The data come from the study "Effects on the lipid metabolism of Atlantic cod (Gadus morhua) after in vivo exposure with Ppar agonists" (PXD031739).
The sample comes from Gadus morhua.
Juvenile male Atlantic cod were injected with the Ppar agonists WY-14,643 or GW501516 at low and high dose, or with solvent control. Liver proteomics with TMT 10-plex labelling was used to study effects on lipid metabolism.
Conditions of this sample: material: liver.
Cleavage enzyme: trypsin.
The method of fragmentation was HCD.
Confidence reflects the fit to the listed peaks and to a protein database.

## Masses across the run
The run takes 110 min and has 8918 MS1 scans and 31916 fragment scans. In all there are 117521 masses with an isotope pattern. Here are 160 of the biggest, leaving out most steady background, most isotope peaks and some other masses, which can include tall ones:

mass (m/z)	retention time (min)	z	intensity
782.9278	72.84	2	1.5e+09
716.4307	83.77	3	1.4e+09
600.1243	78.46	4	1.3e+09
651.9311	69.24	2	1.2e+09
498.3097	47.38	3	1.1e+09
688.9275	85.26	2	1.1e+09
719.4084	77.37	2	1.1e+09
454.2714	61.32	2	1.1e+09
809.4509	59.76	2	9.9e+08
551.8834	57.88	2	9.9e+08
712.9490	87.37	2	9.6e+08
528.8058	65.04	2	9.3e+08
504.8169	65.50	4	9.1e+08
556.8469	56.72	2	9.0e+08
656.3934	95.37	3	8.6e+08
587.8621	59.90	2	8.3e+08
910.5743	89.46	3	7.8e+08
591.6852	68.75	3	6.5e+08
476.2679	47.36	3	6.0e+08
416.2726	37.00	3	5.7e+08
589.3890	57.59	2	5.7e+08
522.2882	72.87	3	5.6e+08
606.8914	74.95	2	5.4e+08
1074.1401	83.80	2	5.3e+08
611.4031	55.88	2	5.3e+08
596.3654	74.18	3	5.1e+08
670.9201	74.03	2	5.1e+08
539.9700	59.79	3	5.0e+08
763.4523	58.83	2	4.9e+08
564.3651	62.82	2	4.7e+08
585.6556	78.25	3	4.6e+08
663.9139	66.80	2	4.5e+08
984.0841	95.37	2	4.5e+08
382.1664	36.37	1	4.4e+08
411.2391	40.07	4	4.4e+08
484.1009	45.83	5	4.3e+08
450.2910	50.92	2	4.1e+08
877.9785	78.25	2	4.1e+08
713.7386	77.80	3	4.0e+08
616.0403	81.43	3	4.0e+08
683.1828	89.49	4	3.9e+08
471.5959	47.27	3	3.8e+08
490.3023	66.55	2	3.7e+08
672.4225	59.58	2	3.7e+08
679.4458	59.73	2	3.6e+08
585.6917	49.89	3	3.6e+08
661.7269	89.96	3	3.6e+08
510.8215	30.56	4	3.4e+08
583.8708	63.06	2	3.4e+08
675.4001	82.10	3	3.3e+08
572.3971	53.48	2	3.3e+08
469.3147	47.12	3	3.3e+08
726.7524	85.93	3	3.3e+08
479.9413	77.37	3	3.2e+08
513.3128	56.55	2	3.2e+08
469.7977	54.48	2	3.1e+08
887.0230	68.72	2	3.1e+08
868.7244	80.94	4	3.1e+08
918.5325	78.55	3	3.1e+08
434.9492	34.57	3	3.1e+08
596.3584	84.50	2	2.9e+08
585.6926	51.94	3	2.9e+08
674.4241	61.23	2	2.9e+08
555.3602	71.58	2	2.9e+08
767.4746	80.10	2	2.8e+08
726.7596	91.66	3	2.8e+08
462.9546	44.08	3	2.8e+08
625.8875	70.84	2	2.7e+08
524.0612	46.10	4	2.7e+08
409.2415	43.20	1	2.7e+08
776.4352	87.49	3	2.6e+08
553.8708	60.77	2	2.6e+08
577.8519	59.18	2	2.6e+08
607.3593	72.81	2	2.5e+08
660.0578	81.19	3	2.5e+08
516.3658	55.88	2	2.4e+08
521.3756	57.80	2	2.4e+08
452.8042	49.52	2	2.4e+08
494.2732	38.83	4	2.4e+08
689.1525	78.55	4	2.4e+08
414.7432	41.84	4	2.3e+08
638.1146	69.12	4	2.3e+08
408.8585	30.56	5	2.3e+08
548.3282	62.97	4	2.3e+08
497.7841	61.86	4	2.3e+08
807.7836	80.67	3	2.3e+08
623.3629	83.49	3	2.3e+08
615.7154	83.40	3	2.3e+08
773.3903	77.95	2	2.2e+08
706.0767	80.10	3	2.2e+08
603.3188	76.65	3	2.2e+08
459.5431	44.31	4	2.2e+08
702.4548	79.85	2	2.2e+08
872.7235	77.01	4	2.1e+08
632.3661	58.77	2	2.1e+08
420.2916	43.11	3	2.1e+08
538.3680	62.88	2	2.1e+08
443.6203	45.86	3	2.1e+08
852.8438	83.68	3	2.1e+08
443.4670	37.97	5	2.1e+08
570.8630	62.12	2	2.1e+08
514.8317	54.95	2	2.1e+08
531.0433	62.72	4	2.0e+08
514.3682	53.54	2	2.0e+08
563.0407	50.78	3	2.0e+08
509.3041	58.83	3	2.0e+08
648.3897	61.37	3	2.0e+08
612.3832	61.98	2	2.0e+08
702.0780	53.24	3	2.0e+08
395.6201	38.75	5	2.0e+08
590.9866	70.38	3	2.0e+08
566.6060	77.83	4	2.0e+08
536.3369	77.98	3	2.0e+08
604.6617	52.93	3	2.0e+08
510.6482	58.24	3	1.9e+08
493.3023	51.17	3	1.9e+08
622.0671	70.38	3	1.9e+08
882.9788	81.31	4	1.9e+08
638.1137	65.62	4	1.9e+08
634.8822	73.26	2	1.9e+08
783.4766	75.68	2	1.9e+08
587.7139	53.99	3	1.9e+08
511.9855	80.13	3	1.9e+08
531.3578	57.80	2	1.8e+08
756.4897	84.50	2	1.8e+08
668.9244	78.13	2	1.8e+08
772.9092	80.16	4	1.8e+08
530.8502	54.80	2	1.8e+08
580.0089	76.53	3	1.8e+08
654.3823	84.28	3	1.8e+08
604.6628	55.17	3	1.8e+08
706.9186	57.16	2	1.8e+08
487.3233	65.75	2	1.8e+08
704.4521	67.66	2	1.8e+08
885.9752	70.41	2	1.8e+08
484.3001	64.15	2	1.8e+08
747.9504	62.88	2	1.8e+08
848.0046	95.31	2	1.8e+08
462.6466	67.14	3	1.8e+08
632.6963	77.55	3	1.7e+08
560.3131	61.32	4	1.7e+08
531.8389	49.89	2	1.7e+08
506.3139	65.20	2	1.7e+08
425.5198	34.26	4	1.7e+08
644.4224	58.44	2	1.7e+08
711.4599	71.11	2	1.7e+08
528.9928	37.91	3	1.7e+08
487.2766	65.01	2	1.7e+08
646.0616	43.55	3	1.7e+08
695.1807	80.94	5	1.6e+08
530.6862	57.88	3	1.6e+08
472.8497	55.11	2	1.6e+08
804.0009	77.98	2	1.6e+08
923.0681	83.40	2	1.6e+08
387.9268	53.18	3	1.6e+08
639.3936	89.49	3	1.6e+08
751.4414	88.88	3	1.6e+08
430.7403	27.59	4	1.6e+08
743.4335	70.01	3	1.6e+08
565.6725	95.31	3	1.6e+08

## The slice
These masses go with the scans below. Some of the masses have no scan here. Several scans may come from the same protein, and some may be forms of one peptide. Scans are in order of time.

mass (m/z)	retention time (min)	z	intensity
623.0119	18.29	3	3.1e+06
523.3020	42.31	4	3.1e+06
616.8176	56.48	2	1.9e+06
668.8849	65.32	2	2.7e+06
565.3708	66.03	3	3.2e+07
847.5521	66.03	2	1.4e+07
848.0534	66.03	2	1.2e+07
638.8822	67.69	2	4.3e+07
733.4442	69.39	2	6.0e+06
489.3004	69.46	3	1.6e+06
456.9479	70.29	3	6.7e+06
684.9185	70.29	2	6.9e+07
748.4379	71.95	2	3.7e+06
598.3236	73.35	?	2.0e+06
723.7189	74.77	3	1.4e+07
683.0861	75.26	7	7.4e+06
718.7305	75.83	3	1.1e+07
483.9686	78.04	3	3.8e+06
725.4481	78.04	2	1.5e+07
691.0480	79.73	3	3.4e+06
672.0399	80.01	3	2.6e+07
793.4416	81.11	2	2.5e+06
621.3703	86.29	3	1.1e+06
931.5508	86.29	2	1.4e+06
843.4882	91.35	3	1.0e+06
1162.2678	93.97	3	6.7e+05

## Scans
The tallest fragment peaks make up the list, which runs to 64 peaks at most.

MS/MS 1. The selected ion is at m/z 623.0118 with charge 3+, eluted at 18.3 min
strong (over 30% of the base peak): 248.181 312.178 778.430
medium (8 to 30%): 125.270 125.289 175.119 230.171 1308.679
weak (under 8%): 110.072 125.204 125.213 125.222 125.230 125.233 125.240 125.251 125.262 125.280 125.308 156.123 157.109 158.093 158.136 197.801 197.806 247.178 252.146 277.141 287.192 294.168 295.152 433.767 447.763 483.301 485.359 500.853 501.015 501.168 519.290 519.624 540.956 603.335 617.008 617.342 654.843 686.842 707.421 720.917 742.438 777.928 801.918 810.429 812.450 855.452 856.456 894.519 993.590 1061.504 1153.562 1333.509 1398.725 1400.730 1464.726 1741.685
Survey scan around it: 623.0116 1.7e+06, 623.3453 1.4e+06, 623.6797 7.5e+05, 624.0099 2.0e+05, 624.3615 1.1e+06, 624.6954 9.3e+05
Putative peptide: no reliable match

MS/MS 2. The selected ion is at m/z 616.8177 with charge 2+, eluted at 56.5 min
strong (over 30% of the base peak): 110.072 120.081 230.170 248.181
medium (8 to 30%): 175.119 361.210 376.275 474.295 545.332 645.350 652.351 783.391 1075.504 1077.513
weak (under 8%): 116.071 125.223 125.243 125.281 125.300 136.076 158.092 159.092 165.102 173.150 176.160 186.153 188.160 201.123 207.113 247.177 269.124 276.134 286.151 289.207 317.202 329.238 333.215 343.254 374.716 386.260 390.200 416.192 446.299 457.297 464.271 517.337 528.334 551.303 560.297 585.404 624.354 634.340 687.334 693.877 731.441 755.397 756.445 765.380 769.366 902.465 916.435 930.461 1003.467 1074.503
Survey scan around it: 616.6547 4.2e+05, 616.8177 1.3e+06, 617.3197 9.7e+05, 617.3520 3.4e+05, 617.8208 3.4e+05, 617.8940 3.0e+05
Putative peptide: (tmt)-SFSTMFQR (firm)
From: Glypican 6a (A0A8C5AY49)
Peak identities: intact tag 230.170; Imm-F 120.081; y1 175.119; b4 652.351; b5 783.391; b1 317.202; y1-NH3 158.092; b4-H2O 634.340; y7 916.435; b6 930.461; y2-NH3 286.151; b3 551.303; a5 755.397; b5-H2O 765.380; y6 769.366; a1 289.207; b2 464.271; a4 624.354; a6 902.465

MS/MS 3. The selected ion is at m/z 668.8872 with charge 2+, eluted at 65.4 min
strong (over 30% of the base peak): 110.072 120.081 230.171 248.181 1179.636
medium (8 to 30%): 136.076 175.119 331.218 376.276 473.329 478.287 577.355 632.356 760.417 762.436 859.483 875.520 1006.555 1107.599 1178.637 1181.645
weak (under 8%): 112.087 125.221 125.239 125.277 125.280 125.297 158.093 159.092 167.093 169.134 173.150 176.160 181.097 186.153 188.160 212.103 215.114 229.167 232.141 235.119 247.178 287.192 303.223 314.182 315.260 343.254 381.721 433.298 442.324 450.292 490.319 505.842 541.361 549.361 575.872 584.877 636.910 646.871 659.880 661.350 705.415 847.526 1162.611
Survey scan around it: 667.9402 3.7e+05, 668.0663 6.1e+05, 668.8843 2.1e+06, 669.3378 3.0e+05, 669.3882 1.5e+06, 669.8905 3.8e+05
Putative peptide: (tmt)-TFVQGLMVGR (firm)
From: Glypican 6a (A0A8C5AY49)
Peak identities: intact tag 230.171; Imm-F 120.081; b7 1006.555; b5 762.436; b6 875.520; y1 175.119; y7 760.417; b1 331.218; b2 478.287; b3 577.355; y8 859.483; y6 632.356; y1-NH3 158.093; b4 705.415; a1 303.223; a6 847.526; y2-NH3 215.114; precursor-H2O^2 659.880; y2 232.141; a3 549.361; y3-NH3 314.182; Imm-R-NH3 112.087; a2 450.292

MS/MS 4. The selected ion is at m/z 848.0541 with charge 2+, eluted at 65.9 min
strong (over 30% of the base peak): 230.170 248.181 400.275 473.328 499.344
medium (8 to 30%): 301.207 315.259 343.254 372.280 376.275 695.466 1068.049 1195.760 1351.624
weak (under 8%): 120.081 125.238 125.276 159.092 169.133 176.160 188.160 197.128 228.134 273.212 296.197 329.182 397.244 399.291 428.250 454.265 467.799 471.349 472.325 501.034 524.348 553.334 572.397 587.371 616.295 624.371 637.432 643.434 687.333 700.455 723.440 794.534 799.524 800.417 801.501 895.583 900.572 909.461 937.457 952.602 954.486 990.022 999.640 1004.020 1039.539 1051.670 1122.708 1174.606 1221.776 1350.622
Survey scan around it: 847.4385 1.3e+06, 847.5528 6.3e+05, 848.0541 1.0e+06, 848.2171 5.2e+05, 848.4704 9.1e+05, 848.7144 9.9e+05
Putative peptide: (tmt)-AVVPVVTGVAVPK(tmt) picked at isotope +1 (firm)
From: glutathione transferase (gstt1a, A0A8C4ZAR0)
Peak identities: y2 473.328; b3 499.344; b2 400.275; intact tag 230.170; b1 301.207; y1 376.275; y10 1195.760; a2 372.280; b5 695.466; a3 471.349; y3 572.397; b10 1122.708; y4 643.434; b6 794.534; y7 900.572; b8 952.602; VP internal 197.128; b11 1221.776; a1 273.212; VVP internal 296.197; y6 799.524; b9 1051.670; PVVTGV internal 553.334; GVA internal 228.134; TGVA internal 329.182; PVVTG internal 454.265; y8 999.640; VP-CO internal 169.133; b7 895.583; PVVT internal 397.244

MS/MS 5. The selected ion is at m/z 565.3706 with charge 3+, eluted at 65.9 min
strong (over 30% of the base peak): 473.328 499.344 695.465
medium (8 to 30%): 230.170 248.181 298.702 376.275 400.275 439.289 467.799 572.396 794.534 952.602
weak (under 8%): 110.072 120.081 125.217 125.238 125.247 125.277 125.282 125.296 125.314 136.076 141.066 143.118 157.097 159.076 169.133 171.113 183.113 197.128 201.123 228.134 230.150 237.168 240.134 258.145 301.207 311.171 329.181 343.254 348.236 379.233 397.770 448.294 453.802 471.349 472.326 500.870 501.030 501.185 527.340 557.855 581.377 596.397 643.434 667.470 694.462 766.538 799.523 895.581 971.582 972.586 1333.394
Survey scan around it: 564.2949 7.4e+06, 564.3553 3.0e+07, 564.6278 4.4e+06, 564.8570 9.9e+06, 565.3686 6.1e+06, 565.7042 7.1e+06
Putative peptide: (tmt)-AVVPVVTGVAVPK(tmt) (firm)
From: glutathione transferase (gstt1a, A0A8C4ZAR0)
Peak identities: y2 473.328; b5 695.465; b3 499.344; intact tag 230.170; y1 376.275; b6 794.534; b2 400.275; y3 572.396; b8 952.602; y4 643.434; VT-H2O internal 183.113; VTG internal 258.145; y2^2 237.168; VTG-H2O internal 240.134; b1 301.207; a5 667.470; GVA internal 228.134; b7 895.581; b4 596.397; GV internal 157.097; TGVA internal 329.181; TG internal 159.076; VP internal 197.128; y6 799.523; a3 471.349; VP-CO internal 169.133; VT internal 201.123; a6 766.538; TG-H2O internal 141.066; VA internal 171.113; VA-CO internal 143.118

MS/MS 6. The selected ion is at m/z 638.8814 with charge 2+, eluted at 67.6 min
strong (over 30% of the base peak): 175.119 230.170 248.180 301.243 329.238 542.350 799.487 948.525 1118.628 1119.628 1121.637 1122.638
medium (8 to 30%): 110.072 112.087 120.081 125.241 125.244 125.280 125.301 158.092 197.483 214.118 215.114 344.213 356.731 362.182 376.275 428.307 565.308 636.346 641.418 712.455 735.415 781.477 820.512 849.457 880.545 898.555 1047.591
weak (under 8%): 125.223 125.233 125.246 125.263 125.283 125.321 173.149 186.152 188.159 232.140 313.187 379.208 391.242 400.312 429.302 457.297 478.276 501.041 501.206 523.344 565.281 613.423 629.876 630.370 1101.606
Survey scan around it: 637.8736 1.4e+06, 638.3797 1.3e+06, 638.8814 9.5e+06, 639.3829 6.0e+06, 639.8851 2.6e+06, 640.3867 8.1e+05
Putative peptide: (tmt)-VVNVASVFGR (firm)
From: Dehydrogenase/reductase 9 (DHRS9, A0A8C4ZBV3)
Peak identities: intact tag 230.170; y9 948.525; b1 329.238; b6 799.487; b3 542.350; a1 301.243; y1 175.119; Imm-F 120.081; y8 849.457; b4 641.418; b6-H2O 781.477; b5 712.455; y3-NH3 362.182; b2 428.307; y1-NH3 158.092; y6 636.346; y2-NH3 215.114; b7 898.555; b7-H2O 880.545; Imm-R-NH3 112.087; y7 735.415; VN internal 214.118; y5 565.308; precursor-H2O^2 629.876; precursor-NH3^2 630.370; VNV internal 313.187; y3 379.208; a4 613.423; y2 232.140; a2 400.312; y4 478.276

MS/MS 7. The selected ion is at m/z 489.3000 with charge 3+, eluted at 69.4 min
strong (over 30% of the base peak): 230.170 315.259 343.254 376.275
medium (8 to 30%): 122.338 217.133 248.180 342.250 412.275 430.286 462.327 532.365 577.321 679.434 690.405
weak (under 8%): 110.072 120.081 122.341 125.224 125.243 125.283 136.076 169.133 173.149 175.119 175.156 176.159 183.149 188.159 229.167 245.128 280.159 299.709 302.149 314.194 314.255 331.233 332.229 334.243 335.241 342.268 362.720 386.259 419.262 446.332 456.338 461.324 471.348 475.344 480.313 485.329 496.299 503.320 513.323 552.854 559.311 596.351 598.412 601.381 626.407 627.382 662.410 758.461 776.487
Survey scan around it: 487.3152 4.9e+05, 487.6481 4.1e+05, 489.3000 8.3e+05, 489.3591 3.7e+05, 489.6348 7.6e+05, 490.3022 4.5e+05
Putative peptide: (tmt)-ISM(ox)LPFGVK(tmt) (firm)
From: Dehydrogenase/reductase 9 (DHRS9, A0A8C4ZBV3)
Peak identities: b1 343.254; y1 376.275; intact tag 230.170; a1 315.259; b3 577.321; y3 532.365; b4 690.405; y4 679.434; b2 430.286; b2-H2O 412.275; PF-CO internal 217.133; b3-CH4SO 513.323; Imm-F 120.081; y5 776.487; y4-NH3 662.410; y2 475.344; b4-CH4SO 626.407; PFG internal 302.149; PF internal 245.128; b3-H2O 559.311

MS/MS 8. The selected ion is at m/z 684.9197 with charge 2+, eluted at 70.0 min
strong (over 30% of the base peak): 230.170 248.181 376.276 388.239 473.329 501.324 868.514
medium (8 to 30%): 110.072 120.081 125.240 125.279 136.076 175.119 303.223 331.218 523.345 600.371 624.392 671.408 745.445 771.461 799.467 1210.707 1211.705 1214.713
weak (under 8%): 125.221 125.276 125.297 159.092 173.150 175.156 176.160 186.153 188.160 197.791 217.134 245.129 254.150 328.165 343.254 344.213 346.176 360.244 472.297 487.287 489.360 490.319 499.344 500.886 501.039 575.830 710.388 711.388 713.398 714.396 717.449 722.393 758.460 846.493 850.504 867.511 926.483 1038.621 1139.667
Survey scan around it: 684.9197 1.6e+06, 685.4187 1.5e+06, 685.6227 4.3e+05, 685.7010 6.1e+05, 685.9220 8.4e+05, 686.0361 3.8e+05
Putative peptide: (tmt)-TGIPFTFK(tmt) (firm)
From: glutathione transferase (gstt1a, A0A8C4ZAR0)
Peak identities: y5 868.514; intact tag 230.170; b3 501.324; b2 388.239; a3 473.329; y1 376.276; Imm-F 120.081; y3 624.392; y2 523.345; b1 331.218; y4 771.461; a1 303.223; b5 745.445; y7 1038.621; b6 846.493; PFT internal 346.176; PF internal 245.129; a5 717.449; a2 360.244; y5-H2O 850.504; PF-CO internal 217.134; PFT-H2O internal 328.165

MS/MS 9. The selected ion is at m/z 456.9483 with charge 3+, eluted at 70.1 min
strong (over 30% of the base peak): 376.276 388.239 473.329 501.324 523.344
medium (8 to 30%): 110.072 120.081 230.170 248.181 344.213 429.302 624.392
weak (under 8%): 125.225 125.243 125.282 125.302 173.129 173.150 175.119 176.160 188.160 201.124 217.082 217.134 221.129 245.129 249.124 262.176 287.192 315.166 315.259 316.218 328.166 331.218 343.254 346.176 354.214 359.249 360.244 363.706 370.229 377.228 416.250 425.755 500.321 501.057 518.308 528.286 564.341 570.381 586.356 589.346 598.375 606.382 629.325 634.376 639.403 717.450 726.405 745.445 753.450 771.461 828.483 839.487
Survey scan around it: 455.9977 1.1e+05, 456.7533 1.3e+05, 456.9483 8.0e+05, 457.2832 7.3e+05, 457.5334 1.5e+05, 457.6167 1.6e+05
The same neutral mass as scan 8, in a different charge state and at about the same time. The peaks in common include scan 8's b1, b2, b3, b5, y1, y2, y3 and y4.
Putative peptide: (tmt)-TGIPFTFK(tmt) (firm)
From: glutathione transferase (gstt1a, A0A8C4ZAR0)
Peak identities: b3 501.324; b2 388.239; a3 473.329; y1 376.276; y2 523.344; y3 624.392; intact tag 230.170; Imm-F 120.081; PF-CO internal 217.134; b5 745.445; y4-H2O 753.450; a5 717.450; y4 771.461; FT-CO internal 221.129; b1 331.218; PF internal 245.129; a2 360.244; a4 570.381; y5-H2O^2 425.755; b2-H2O 370.229; y4-H2O^2 377.228; PFT-H2O internal 328.166; y3-H2O 606.382; b6-H2O 828.483; y2^2 262.176; b4 598.375; FT internal 249.124; PFT internal 346.176; y1-NH3 359.249

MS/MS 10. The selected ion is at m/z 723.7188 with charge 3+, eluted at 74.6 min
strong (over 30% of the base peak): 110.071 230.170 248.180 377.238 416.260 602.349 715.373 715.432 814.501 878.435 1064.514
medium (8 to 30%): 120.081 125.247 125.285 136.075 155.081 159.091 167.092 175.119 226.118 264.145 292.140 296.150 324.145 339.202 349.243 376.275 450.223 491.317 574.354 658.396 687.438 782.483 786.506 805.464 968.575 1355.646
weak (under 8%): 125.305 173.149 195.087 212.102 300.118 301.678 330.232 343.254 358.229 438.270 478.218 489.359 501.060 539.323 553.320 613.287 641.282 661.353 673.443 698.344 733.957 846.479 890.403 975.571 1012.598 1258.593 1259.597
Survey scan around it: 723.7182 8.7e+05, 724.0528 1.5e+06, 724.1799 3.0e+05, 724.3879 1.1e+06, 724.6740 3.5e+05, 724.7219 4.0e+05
Putative peptide: (tmt)-FPQLVPGHWYPSDLQR (firm)
From: glutathione transferase (gstt1a, A0A8C4ZAR0)
Peak identities: Imm-H 110.071; b4 715.432; b3 602.349; y6 715.373; b5 814.501; intact tag 230.170; y7 878.435; b1 377.238; y8 1064.514; y3 416.260; y1 175.119; a4 687.438; y11 1355.646; Imm-W 159.091; Imm-F 120.081; PGH internal 292.140; b7 968.575; PQ internal 226.118; PQL internal 339.202; a5 786.506; a1 349.243; Imm-Y 136.075; PG internal 155.081; GH-CO internal 167.092; HW-CO internal 296.150; a3 574.354; HW internal 324.145; PGHW internal 478.218; PSD internal 300.118; PGHWY internal 641.282; y6-NH3 698.344; y10 iso1 1259.597; b8^2 553.320; PQLV internal 438.270; y10 1258.593; GH internal 195.087

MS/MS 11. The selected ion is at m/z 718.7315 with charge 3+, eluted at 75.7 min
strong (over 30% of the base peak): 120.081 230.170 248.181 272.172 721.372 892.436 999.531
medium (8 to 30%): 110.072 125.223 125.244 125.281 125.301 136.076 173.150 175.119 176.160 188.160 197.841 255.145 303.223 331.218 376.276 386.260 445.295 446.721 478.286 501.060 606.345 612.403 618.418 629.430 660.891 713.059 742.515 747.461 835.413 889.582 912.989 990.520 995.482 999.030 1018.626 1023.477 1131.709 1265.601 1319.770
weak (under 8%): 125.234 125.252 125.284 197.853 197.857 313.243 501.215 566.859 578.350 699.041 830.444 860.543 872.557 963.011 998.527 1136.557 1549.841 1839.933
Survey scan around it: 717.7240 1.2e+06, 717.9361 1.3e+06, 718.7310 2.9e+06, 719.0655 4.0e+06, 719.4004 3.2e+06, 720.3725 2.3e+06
Putative peptide: (tmt)-TFQDNGMLEFLK(tmt)PR (firm)
From: glutathione transferase (gstt1a, A0A8C4ZAR0)
Peak identities: intact tag 230.170; b6 892.436; Imm-F 120.081; b4 721.372; y2 272.172; b7 1023.477; y5^2 445.295; y6 1018.626; y7 1131.709; y5 889.582; b1 331.218; b2 478.286; y1 175.119; b3 606.345; precursor-NH3^3 713.059; y4 742.515; y3 629.430; a7 995.482; y2-NH3 255.145; b9 1265.601; a1 303.223; b5 835.413; FLK(tmt) internal 618.418; y3-NH3 612.403; EFLK(tmt) internal 747.461; y9 1319.770; b8 1136.557; y5-NH3 872.557; a3 578.350; y12-NH3^2 830.444

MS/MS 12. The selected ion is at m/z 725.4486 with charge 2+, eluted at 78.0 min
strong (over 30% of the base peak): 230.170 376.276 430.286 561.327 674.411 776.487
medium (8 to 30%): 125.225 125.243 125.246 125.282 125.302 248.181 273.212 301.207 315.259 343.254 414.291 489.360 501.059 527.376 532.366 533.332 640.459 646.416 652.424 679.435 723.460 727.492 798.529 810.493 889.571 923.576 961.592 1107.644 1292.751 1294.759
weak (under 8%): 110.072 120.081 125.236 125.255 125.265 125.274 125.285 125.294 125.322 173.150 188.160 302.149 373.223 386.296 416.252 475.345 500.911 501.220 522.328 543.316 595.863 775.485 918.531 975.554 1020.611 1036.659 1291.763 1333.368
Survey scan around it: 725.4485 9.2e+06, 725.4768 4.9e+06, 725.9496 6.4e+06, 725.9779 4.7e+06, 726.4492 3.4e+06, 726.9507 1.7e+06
Compared with scan 7, this peptide measures about 16.00 Da lighter. The peaks in common include that scan's b1, b2, y1, y2, y3, y4 and y5. Shifted by that mass: scan 7's b3 to 561.327, b4 to 674.411.
Putative peptide: (tmt)-ISMLPFGVK(tmt) (firm)
From: Dehydrogenase/reductase 9 (DHRS9, A0A8C4ZBV3)
Peak identities: intact tag 230.170; y5 776.487; b3 561.327; y1 376.276; b4 674.411; b2 430.286; y3 532.366; b1 343.254; a1 315.259; a3 533.332; y8 1107.644; a4 646.416; y6 889.571; y4 679.435; y2 475.345; b7 975.554; b3-H2O 543.316; b6 918.531; PFG internal 302.149; Imm-F 120.081; y7 1020.611
Probably co-isolated: (tmt)-ALLLSAYIK(tmt) [z=2] - b2 414.291; y2 489.360; b3 527.376; b4 640.459; y3 652.424; y4 723.460; b5 727.492; b6 798.529; y5 810.493; y6 923.576; b7 961.592; y7 1036.659

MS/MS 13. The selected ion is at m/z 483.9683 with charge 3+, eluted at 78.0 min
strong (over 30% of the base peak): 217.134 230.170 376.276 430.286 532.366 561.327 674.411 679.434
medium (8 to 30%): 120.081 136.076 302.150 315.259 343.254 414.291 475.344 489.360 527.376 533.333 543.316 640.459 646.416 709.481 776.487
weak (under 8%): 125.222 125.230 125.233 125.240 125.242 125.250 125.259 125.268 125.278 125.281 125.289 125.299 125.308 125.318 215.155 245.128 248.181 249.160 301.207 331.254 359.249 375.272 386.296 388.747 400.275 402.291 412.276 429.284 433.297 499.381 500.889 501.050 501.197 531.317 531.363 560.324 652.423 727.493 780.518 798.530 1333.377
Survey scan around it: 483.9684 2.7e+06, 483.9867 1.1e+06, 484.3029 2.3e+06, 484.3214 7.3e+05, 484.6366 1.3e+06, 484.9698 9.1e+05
Same neutral mass as scan 12, at another charge and at about the same time. Recurring here: that scan's b2, b3, b4, y1, y2, y3, y4 and y5.
Putative peptide: (tmt)-ISMLPFGVK(tmt) (firm)
From: Dehydrogenase/reductase 9 (DHRS9, A0A8C4ZBV3)
Peak identities: b3 561.327; y1 376.276; y3 532.366; b4 674.411; b2 430.286; y4 679.434; intact tag 230.170; PF-CO internal 217.134; a3 533.333; y2 475.344; b1 343.254; a4 646.416; y5 776.487; b3-H2O 543.316; Imm-F 120.081; a1 315.259; PFG internal 302.150; PF internal 245.128; b2-H2O 412.276; a2 402.291; y5^2 388.747; y1-NH3 359.249
Probably co-isolated: (tmt)-ALLLSAYIK(tmt) [z=3] - b2 414.291; y2 489.360; b3 527.376; b4 640.459; y3 652.423; b5 727.493; b6 798.530

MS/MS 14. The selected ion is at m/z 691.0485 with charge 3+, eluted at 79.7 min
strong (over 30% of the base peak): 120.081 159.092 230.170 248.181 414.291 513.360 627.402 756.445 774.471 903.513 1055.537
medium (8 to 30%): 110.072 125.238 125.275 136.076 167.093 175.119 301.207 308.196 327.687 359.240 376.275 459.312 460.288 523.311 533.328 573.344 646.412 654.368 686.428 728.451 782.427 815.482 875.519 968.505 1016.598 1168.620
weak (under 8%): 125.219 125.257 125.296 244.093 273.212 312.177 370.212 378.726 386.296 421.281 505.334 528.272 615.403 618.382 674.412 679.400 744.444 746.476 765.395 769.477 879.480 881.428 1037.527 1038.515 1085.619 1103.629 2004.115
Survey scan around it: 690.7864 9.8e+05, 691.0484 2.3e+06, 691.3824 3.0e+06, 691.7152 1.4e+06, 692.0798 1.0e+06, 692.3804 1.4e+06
Putative peptide: (tmt)-ALVNEFLSWQH(cam)TALR (good)
From: glutathione transferase (gstt1a, A0A8C4ZAR0)
Peak identities: b5 756.445; Imm-F 120.081; y8 1055.537; b4 627.402; b3 513.360; b2 414.291; b6 903.513; Imm-W 159.092; intact tag 230.170; y5 654.368; y1 175.119; y6 782.427; y4 460.288; y7 968.505; a5 728.451; y9 1168.620; Imm-H 110.072; b1 301.207; b7 1016.598; a6 875.519; y5^2 327.687; y3 359.240; y6-NH3 765.395; b8-H2O 1085.619; b8 1103.629; y8^2 528.272; y8-NH3 1038.515; NE internal 244.093; a1 273.212; a2 386.296; y8-H2O 1037.527

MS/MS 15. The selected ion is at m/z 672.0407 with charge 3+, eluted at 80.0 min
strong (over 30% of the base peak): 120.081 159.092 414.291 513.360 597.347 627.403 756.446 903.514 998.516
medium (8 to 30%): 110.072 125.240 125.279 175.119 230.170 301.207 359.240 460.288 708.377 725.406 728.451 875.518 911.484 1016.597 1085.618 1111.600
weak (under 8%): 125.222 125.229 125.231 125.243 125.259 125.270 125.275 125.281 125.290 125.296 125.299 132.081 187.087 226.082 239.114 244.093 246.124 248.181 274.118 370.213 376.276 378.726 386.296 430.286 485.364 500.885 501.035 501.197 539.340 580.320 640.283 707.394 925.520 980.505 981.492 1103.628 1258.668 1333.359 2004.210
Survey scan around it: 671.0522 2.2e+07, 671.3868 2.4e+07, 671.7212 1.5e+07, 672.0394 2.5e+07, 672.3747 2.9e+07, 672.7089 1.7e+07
Compared with scan 14, the neutral mass is about 57.02 Da lighter. The peaks in common include scan 14's b4, b5, b6, b7, b8, y1, y3 and y4. Moved by the same mass: scan 14's y5 to 597.347, y6 to 725.406, y7 to 911.484, y8 to 998.516, y9 to 1111.600.
Putative peptide: (tmt)-ALVNEFLSWQHTALR (firm)
From: glutathione transferase (gstt1a, A0A8C4ZAR0)
Peak identities: b5 756.446; Imm-F 120.081; b4 627.403; y8 998.516; b3 513.360; b2 414.291; Imm-W 159.092; y5 597.347; b6 903.514; y6 725.406; y4 460.288; y7 911.484; a5 728.451; Imm-H 110.072; y1 175.119; b1 301.207; y9 1111.600; a6 875.518; y3 359.240; intact tag 230.170; b7 1016.597; y6-NH3 708.377; b8-H2O 1085.618; b8 1103.628; NE internal 244.093; y10 1258.668; SW internal 274.118; a2 386.296; a3 485.364; HT internal 239.114; y8-NH3 981.492; SW-CO internal 246.124; y5-NH3 580.320; y6-H2O 707.394; NE-H2O internal 226.082; y8-H2O 980.505

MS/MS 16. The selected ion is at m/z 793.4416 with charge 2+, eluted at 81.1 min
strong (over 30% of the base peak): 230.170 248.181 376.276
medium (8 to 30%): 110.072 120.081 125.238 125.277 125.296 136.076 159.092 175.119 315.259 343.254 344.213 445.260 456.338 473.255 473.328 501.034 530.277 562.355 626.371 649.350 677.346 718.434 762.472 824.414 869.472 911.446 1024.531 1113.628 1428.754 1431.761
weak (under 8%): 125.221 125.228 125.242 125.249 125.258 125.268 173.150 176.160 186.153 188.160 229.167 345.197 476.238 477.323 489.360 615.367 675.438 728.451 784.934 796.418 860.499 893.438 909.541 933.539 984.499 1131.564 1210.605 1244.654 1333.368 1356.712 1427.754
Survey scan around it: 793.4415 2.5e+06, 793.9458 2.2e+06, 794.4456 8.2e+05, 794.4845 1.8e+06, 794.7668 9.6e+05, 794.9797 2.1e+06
Putative peptide: (tmt)-NEGFFSLWK(tmt) (firm)
From: Solute carrier family 25 member 11 (slc25a11, A0A8C4ZPG8)
Peak identities: intact tag 230.170; y1 376.276; Imm-F 120.081; y2 562.355; b6 911.446; b4 677.346; b1 344.213; b7 1024.531; Imm-W 159.092; a4 649.350; b5 824.414; b2 473.255; y4 762.472; y7 1113.628; a2 445.260; b3 530.277; y5 909.541; y3 675.438; b6-H2O 893.438; a5 796.418; precursor-NH3^2 784.934; b8 1210.605

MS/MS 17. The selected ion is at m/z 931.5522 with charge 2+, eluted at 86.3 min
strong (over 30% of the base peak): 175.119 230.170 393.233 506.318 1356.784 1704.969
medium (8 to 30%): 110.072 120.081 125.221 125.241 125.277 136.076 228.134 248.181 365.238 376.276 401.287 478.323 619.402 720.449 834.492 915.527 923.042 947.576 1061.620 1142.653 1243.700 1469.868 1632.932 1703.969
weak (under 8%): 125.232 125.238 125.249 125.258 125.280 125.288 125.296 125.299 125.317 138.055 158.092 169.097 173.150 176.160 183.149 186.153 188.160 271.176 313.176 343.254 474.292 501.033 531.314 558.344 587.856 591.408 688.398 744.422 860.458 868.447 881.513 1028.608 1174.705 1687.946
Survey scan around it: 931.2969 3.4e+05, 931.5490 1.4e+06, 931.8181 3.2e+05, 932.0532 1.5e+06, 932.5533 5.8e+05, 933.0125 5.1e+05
Putative peptide: (tmt)-YILTNLNIASELLR (firm)
From: Peptidase M12B domain-containing protein (A0A8C4Z4B6)
Peak identities: intact tag 230.170; b1 393.233; b2 506.318; y1 175.119; y12 1356.784; b3 619.402; y11 1243.700; a1 365.238; y13 1469.868; b5 834.492; b7 1061.620; b4 720.449; y10 1142.653; y3 401.287; a2 478.323; b6 947.576; y8 915.527; precursor-NH3^2 923.042; NL internal 228.134; Imm-Y 136.076; y9 1028.608; y6 688.398; y1-NH3 158.092; a3 591.408; y2-NH3 271.176; b8 1174.705

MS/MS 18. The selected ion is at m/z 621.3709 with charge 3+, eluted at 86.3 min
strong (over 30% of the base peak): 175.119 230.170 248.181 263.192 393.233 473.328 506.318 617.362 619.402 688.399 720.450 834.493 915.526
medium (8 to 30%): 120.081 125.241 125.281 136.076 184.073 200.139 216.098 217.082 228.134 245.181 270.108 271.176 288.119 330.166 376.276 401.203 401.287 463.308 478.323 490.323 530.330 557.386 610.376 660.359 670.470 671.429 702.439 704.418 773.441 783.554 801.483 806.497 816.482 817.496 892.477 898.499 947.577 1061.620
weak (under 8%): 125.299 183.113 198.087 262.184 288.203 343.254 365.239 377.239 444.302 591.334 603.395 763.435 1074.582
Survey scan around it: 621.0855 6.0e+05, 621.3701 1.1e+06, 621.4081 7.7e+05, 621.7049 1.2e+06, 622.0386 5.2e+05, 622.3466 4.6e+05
Same neutral mass as scan 17, in a different charge state and at about the same time. The peaks in common include scan 17's b4, b5, b6, b7, y1, y3, y6 and y8.
Putative peptide: (tmt)-YILTNLNIASELLR (firm)
From: Peptidase M12B domain-containing protein (A0A8C4Z4B6)
Peak identities: y6 688.399; b2 506.318; b5 834.493; b3 619.402; intact tag 230.170; y5 617.362; b4 720.450; b1 393.233; y1 175.119; y8 915.526; b4-H2O 702.439; y7 801.483; b5-H2O 816.482; y3 401.287; NL-CO internal 200.139; Imm-Y 136.076; NL internal 228.134; b6 947.577; b7 1061.620; a2 478.323; a5 806.497; y8-NH3 898.499; y2-NH3 271.176; ASE-H2O internal 270.108; SEL internal 330.166; ASE internal 288.119; TN internal 216.098; y4 530.330; SE internal 217.082; IASE internal 401.203; y2 288.203; TN-H2O internal 198.087; a1 365.239

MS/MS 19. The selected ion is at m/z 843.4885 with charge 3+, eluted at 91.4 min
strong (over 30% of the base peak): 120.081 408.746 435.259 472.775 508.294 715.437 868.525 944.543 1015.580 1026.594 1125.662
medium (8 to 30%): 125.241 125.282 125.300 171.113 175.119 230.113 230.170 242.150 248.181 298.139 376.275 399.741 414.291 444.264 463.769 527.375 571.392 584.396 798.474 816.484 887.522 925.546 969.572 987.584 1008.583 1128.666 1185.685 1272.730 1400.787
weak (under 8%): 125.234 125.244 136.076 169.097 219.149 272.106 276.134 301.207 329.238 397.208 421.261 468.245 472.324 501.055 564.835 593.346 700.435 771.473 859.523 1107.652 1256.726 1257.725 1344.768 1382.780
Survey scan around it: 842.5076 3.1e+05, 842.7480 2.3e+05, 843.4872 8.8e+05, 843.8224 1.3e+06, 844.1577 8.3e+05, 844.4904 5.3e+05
Putative peptide: (tmt)-ALIGMTAGAIGAFVGTPAEVALIR (firm)
From: Solute carrier family 25 member 11 (slc25a11, A0A8C4ZPG8)
Peak identities: y10 1026.594; b9 1015.580; y8 868.525; b8 944.543; Imm-F 120.081; b5 715.437; y11 1125.662; b3 527.375; b4 584.396; b6 816.484; y14 1400.787; y1 175.119; y12 1272.730; intact tag 230.170; y9 969.572; b7 887.522; b6-H2O 798.474; y10-H2O 1008.583; b2 414.291; y5 571.392; TAG internal 230.113; PAE internal 298.139; b10 1128.666; IG internal 171.113; GAI internal 242.150; b11 1185.685; a9 987.584; y4 472.324; b12 iso1 1257.725; b12 1256.726; PAEVA internal 468.245; y11-H2O 1107.652; PA internal 169.097; y7 771.473; a7 859.523; GAF internal 276.134; b1 301.207; y6 700.435; PAEV internal 397.208; y14-H2O 1382.780

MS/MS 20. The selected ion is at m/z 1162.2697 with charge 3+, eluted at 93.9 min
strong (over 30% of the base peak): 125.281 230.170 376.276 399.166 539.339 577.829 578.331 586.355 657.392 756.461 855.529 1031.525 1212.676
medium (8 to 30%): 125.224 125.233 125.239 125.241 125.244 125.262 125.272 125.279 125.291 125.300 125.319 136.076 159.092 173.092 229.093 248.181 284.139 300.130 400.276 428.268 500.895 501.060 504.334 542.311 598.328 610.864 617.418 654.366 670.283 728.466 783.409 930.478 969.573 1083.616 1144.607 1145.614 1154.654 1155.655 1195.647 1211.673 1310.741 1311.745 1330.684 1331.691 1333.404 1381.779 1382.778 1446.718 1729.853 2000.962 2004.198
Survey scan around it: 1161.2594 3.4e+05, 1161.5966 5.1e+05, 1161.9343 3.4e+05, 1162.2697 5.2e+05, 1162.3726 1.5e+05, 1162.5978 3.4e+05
Putative peptide: (tmt)-GLWAVVNNAGVATPSSPWDWLTFEDYK(tmt) picked at isotope +3 (firm)
From: Dehydrogenase/reductase 9 (DHRS9, A0A8C4ZBV3)
Peak identities: b5 756.461; y2 539.339; b4 657.392; b6 855.529; y1 376.276; intact tag 230.170; y6 1031.525; PWD internal 399.166; b10 iso1 1212.676; b3 586.355; y7 iso1 1145.614; y4 783.409; b7 969.573; y3 654.366; y5 930.478; y7 1144.607; b11 iso1 1311.745; y8 iso1 1331.691; b9 iso1 1155.655; b10 1211.673; b12 iso1 1382.778; y8 1330.684; b2 400.276; b8 1083.616; Imm-W 159.092; b9 1154.654; NN internal 229.093; b12 1381.779; b11 1310.741; a5 728.466; PSSPWD internal 670.283; NNA internal 300.130; AT internal 173.092; PW internal 284.139; Imm-Y 136.076

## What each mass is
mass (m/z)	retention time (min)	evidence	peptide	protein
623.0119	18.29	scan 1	unknown	-
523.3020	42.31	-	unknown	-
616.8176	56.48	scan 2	(tmt)-SFSTMFQR	Glypican 6a (A0A8C5AY49)
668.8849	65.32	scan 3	(tmt)-TFVQGLMVGR	Glypican 6a (A0A8C5AY49)
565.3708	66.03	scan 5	(tmt)-AVVPVVTGVAVPK(tmt)	gstt1a
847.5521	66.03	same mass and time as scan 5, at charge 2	(tmt)-AVVPVVTGVAVPK(tmt)	gstt1a
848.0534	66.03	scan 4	(tmt)-AVVPVVTGVAVPK(tmt) picked at isotope +1	gstt1a
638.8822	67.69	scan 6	(tmt)-VVNVASVFGR	DHRS9
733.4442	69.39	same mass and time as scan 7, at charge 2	(tmt)-ISM(ox)LPFGVK(tmt)	DHRS9
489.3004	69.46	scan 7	(tmt)-ISM(ox)LPFGVK(tmt)	DHRS9
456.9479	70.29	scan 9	(tmt)-TGIPFTFK(tmt)	gstt1a
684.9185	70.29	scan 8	(tmt)-TGIPFTFK(tmt)	gstt1a
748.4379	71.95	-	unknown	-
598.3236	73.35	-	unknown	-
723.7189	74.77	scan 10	(tmt)-FPQLVPGHWYPSDLQR	gstt1a
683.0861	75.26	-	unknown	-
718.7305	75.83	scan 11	(tmt)-TFQDNGMLEFLK(tmt)PR	gstt1a
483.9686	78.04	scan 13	(tmt)-ISMLPFGVK(tmt)	DHRS9
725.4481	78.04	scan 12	(tmt)-ISMLPFGVK(tmt)	DHRS9
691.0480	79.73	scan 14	(tmt)-ALVNEFLSWQH(cam)TALR	gstt1a
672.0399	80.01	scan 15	(tmt)-ALVNEFLSWQHTALR	gstt1a
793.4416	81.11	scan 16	(tmt)-NEGFFSLWK(tmt)	slc25a11
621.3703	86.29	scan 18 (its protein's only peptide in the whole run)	(tmt)-YILTNLNIASELLR	Peptidase M12B domain-containing protein (A0A8C4Z4B6) (rests on one peptide)
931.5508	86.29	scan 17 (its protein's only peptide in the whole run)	(tmt)-YILTNLNIASELLR	Peptidase M12B domain-containing protein (A0A8C4Z4B6) (rests on one peptide)
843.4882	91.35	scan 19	(tmt)-ALIGMTAGAIGAFVGTPAEVALIR	slc25a11
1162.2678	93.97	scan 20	(tmt)-GLWAVVNNAGVATPSSPWDWLTFEDYK(tmt) picked at isotope +3	DHRS9

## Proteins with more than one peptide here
- Scans 2 and 3: 2 peptides of Glypican 6a (A0A8C5AY49). These scans cover residues 135-142 and 236-245 of its 638 residues.
- Scans 4, 5, 8, 9, 10, 11, 14 and 15: 5 peptides of glutathione transferase (gstt1a, A0A8C4ZAR0). These scans cover residues 24-31, 78-93, 95-109, 120-132 and 225-238 of its 244 residues.
- Scans 6, 7, 12, 13 and 20: 3 peptides of Dehydrogenase/reductase 9 (DHRS9, A0A8C4ZBV3). These scans cover residues 105-131, 159-168 and 192-200 of its 318 residues.
- Scans 16 and 19: 2 peptides of Solute carrier family 25 member 11 (slc25a11, A0A8C4ZPG8). These scans cover residues 125-148 and 274-282 of its 316 residues.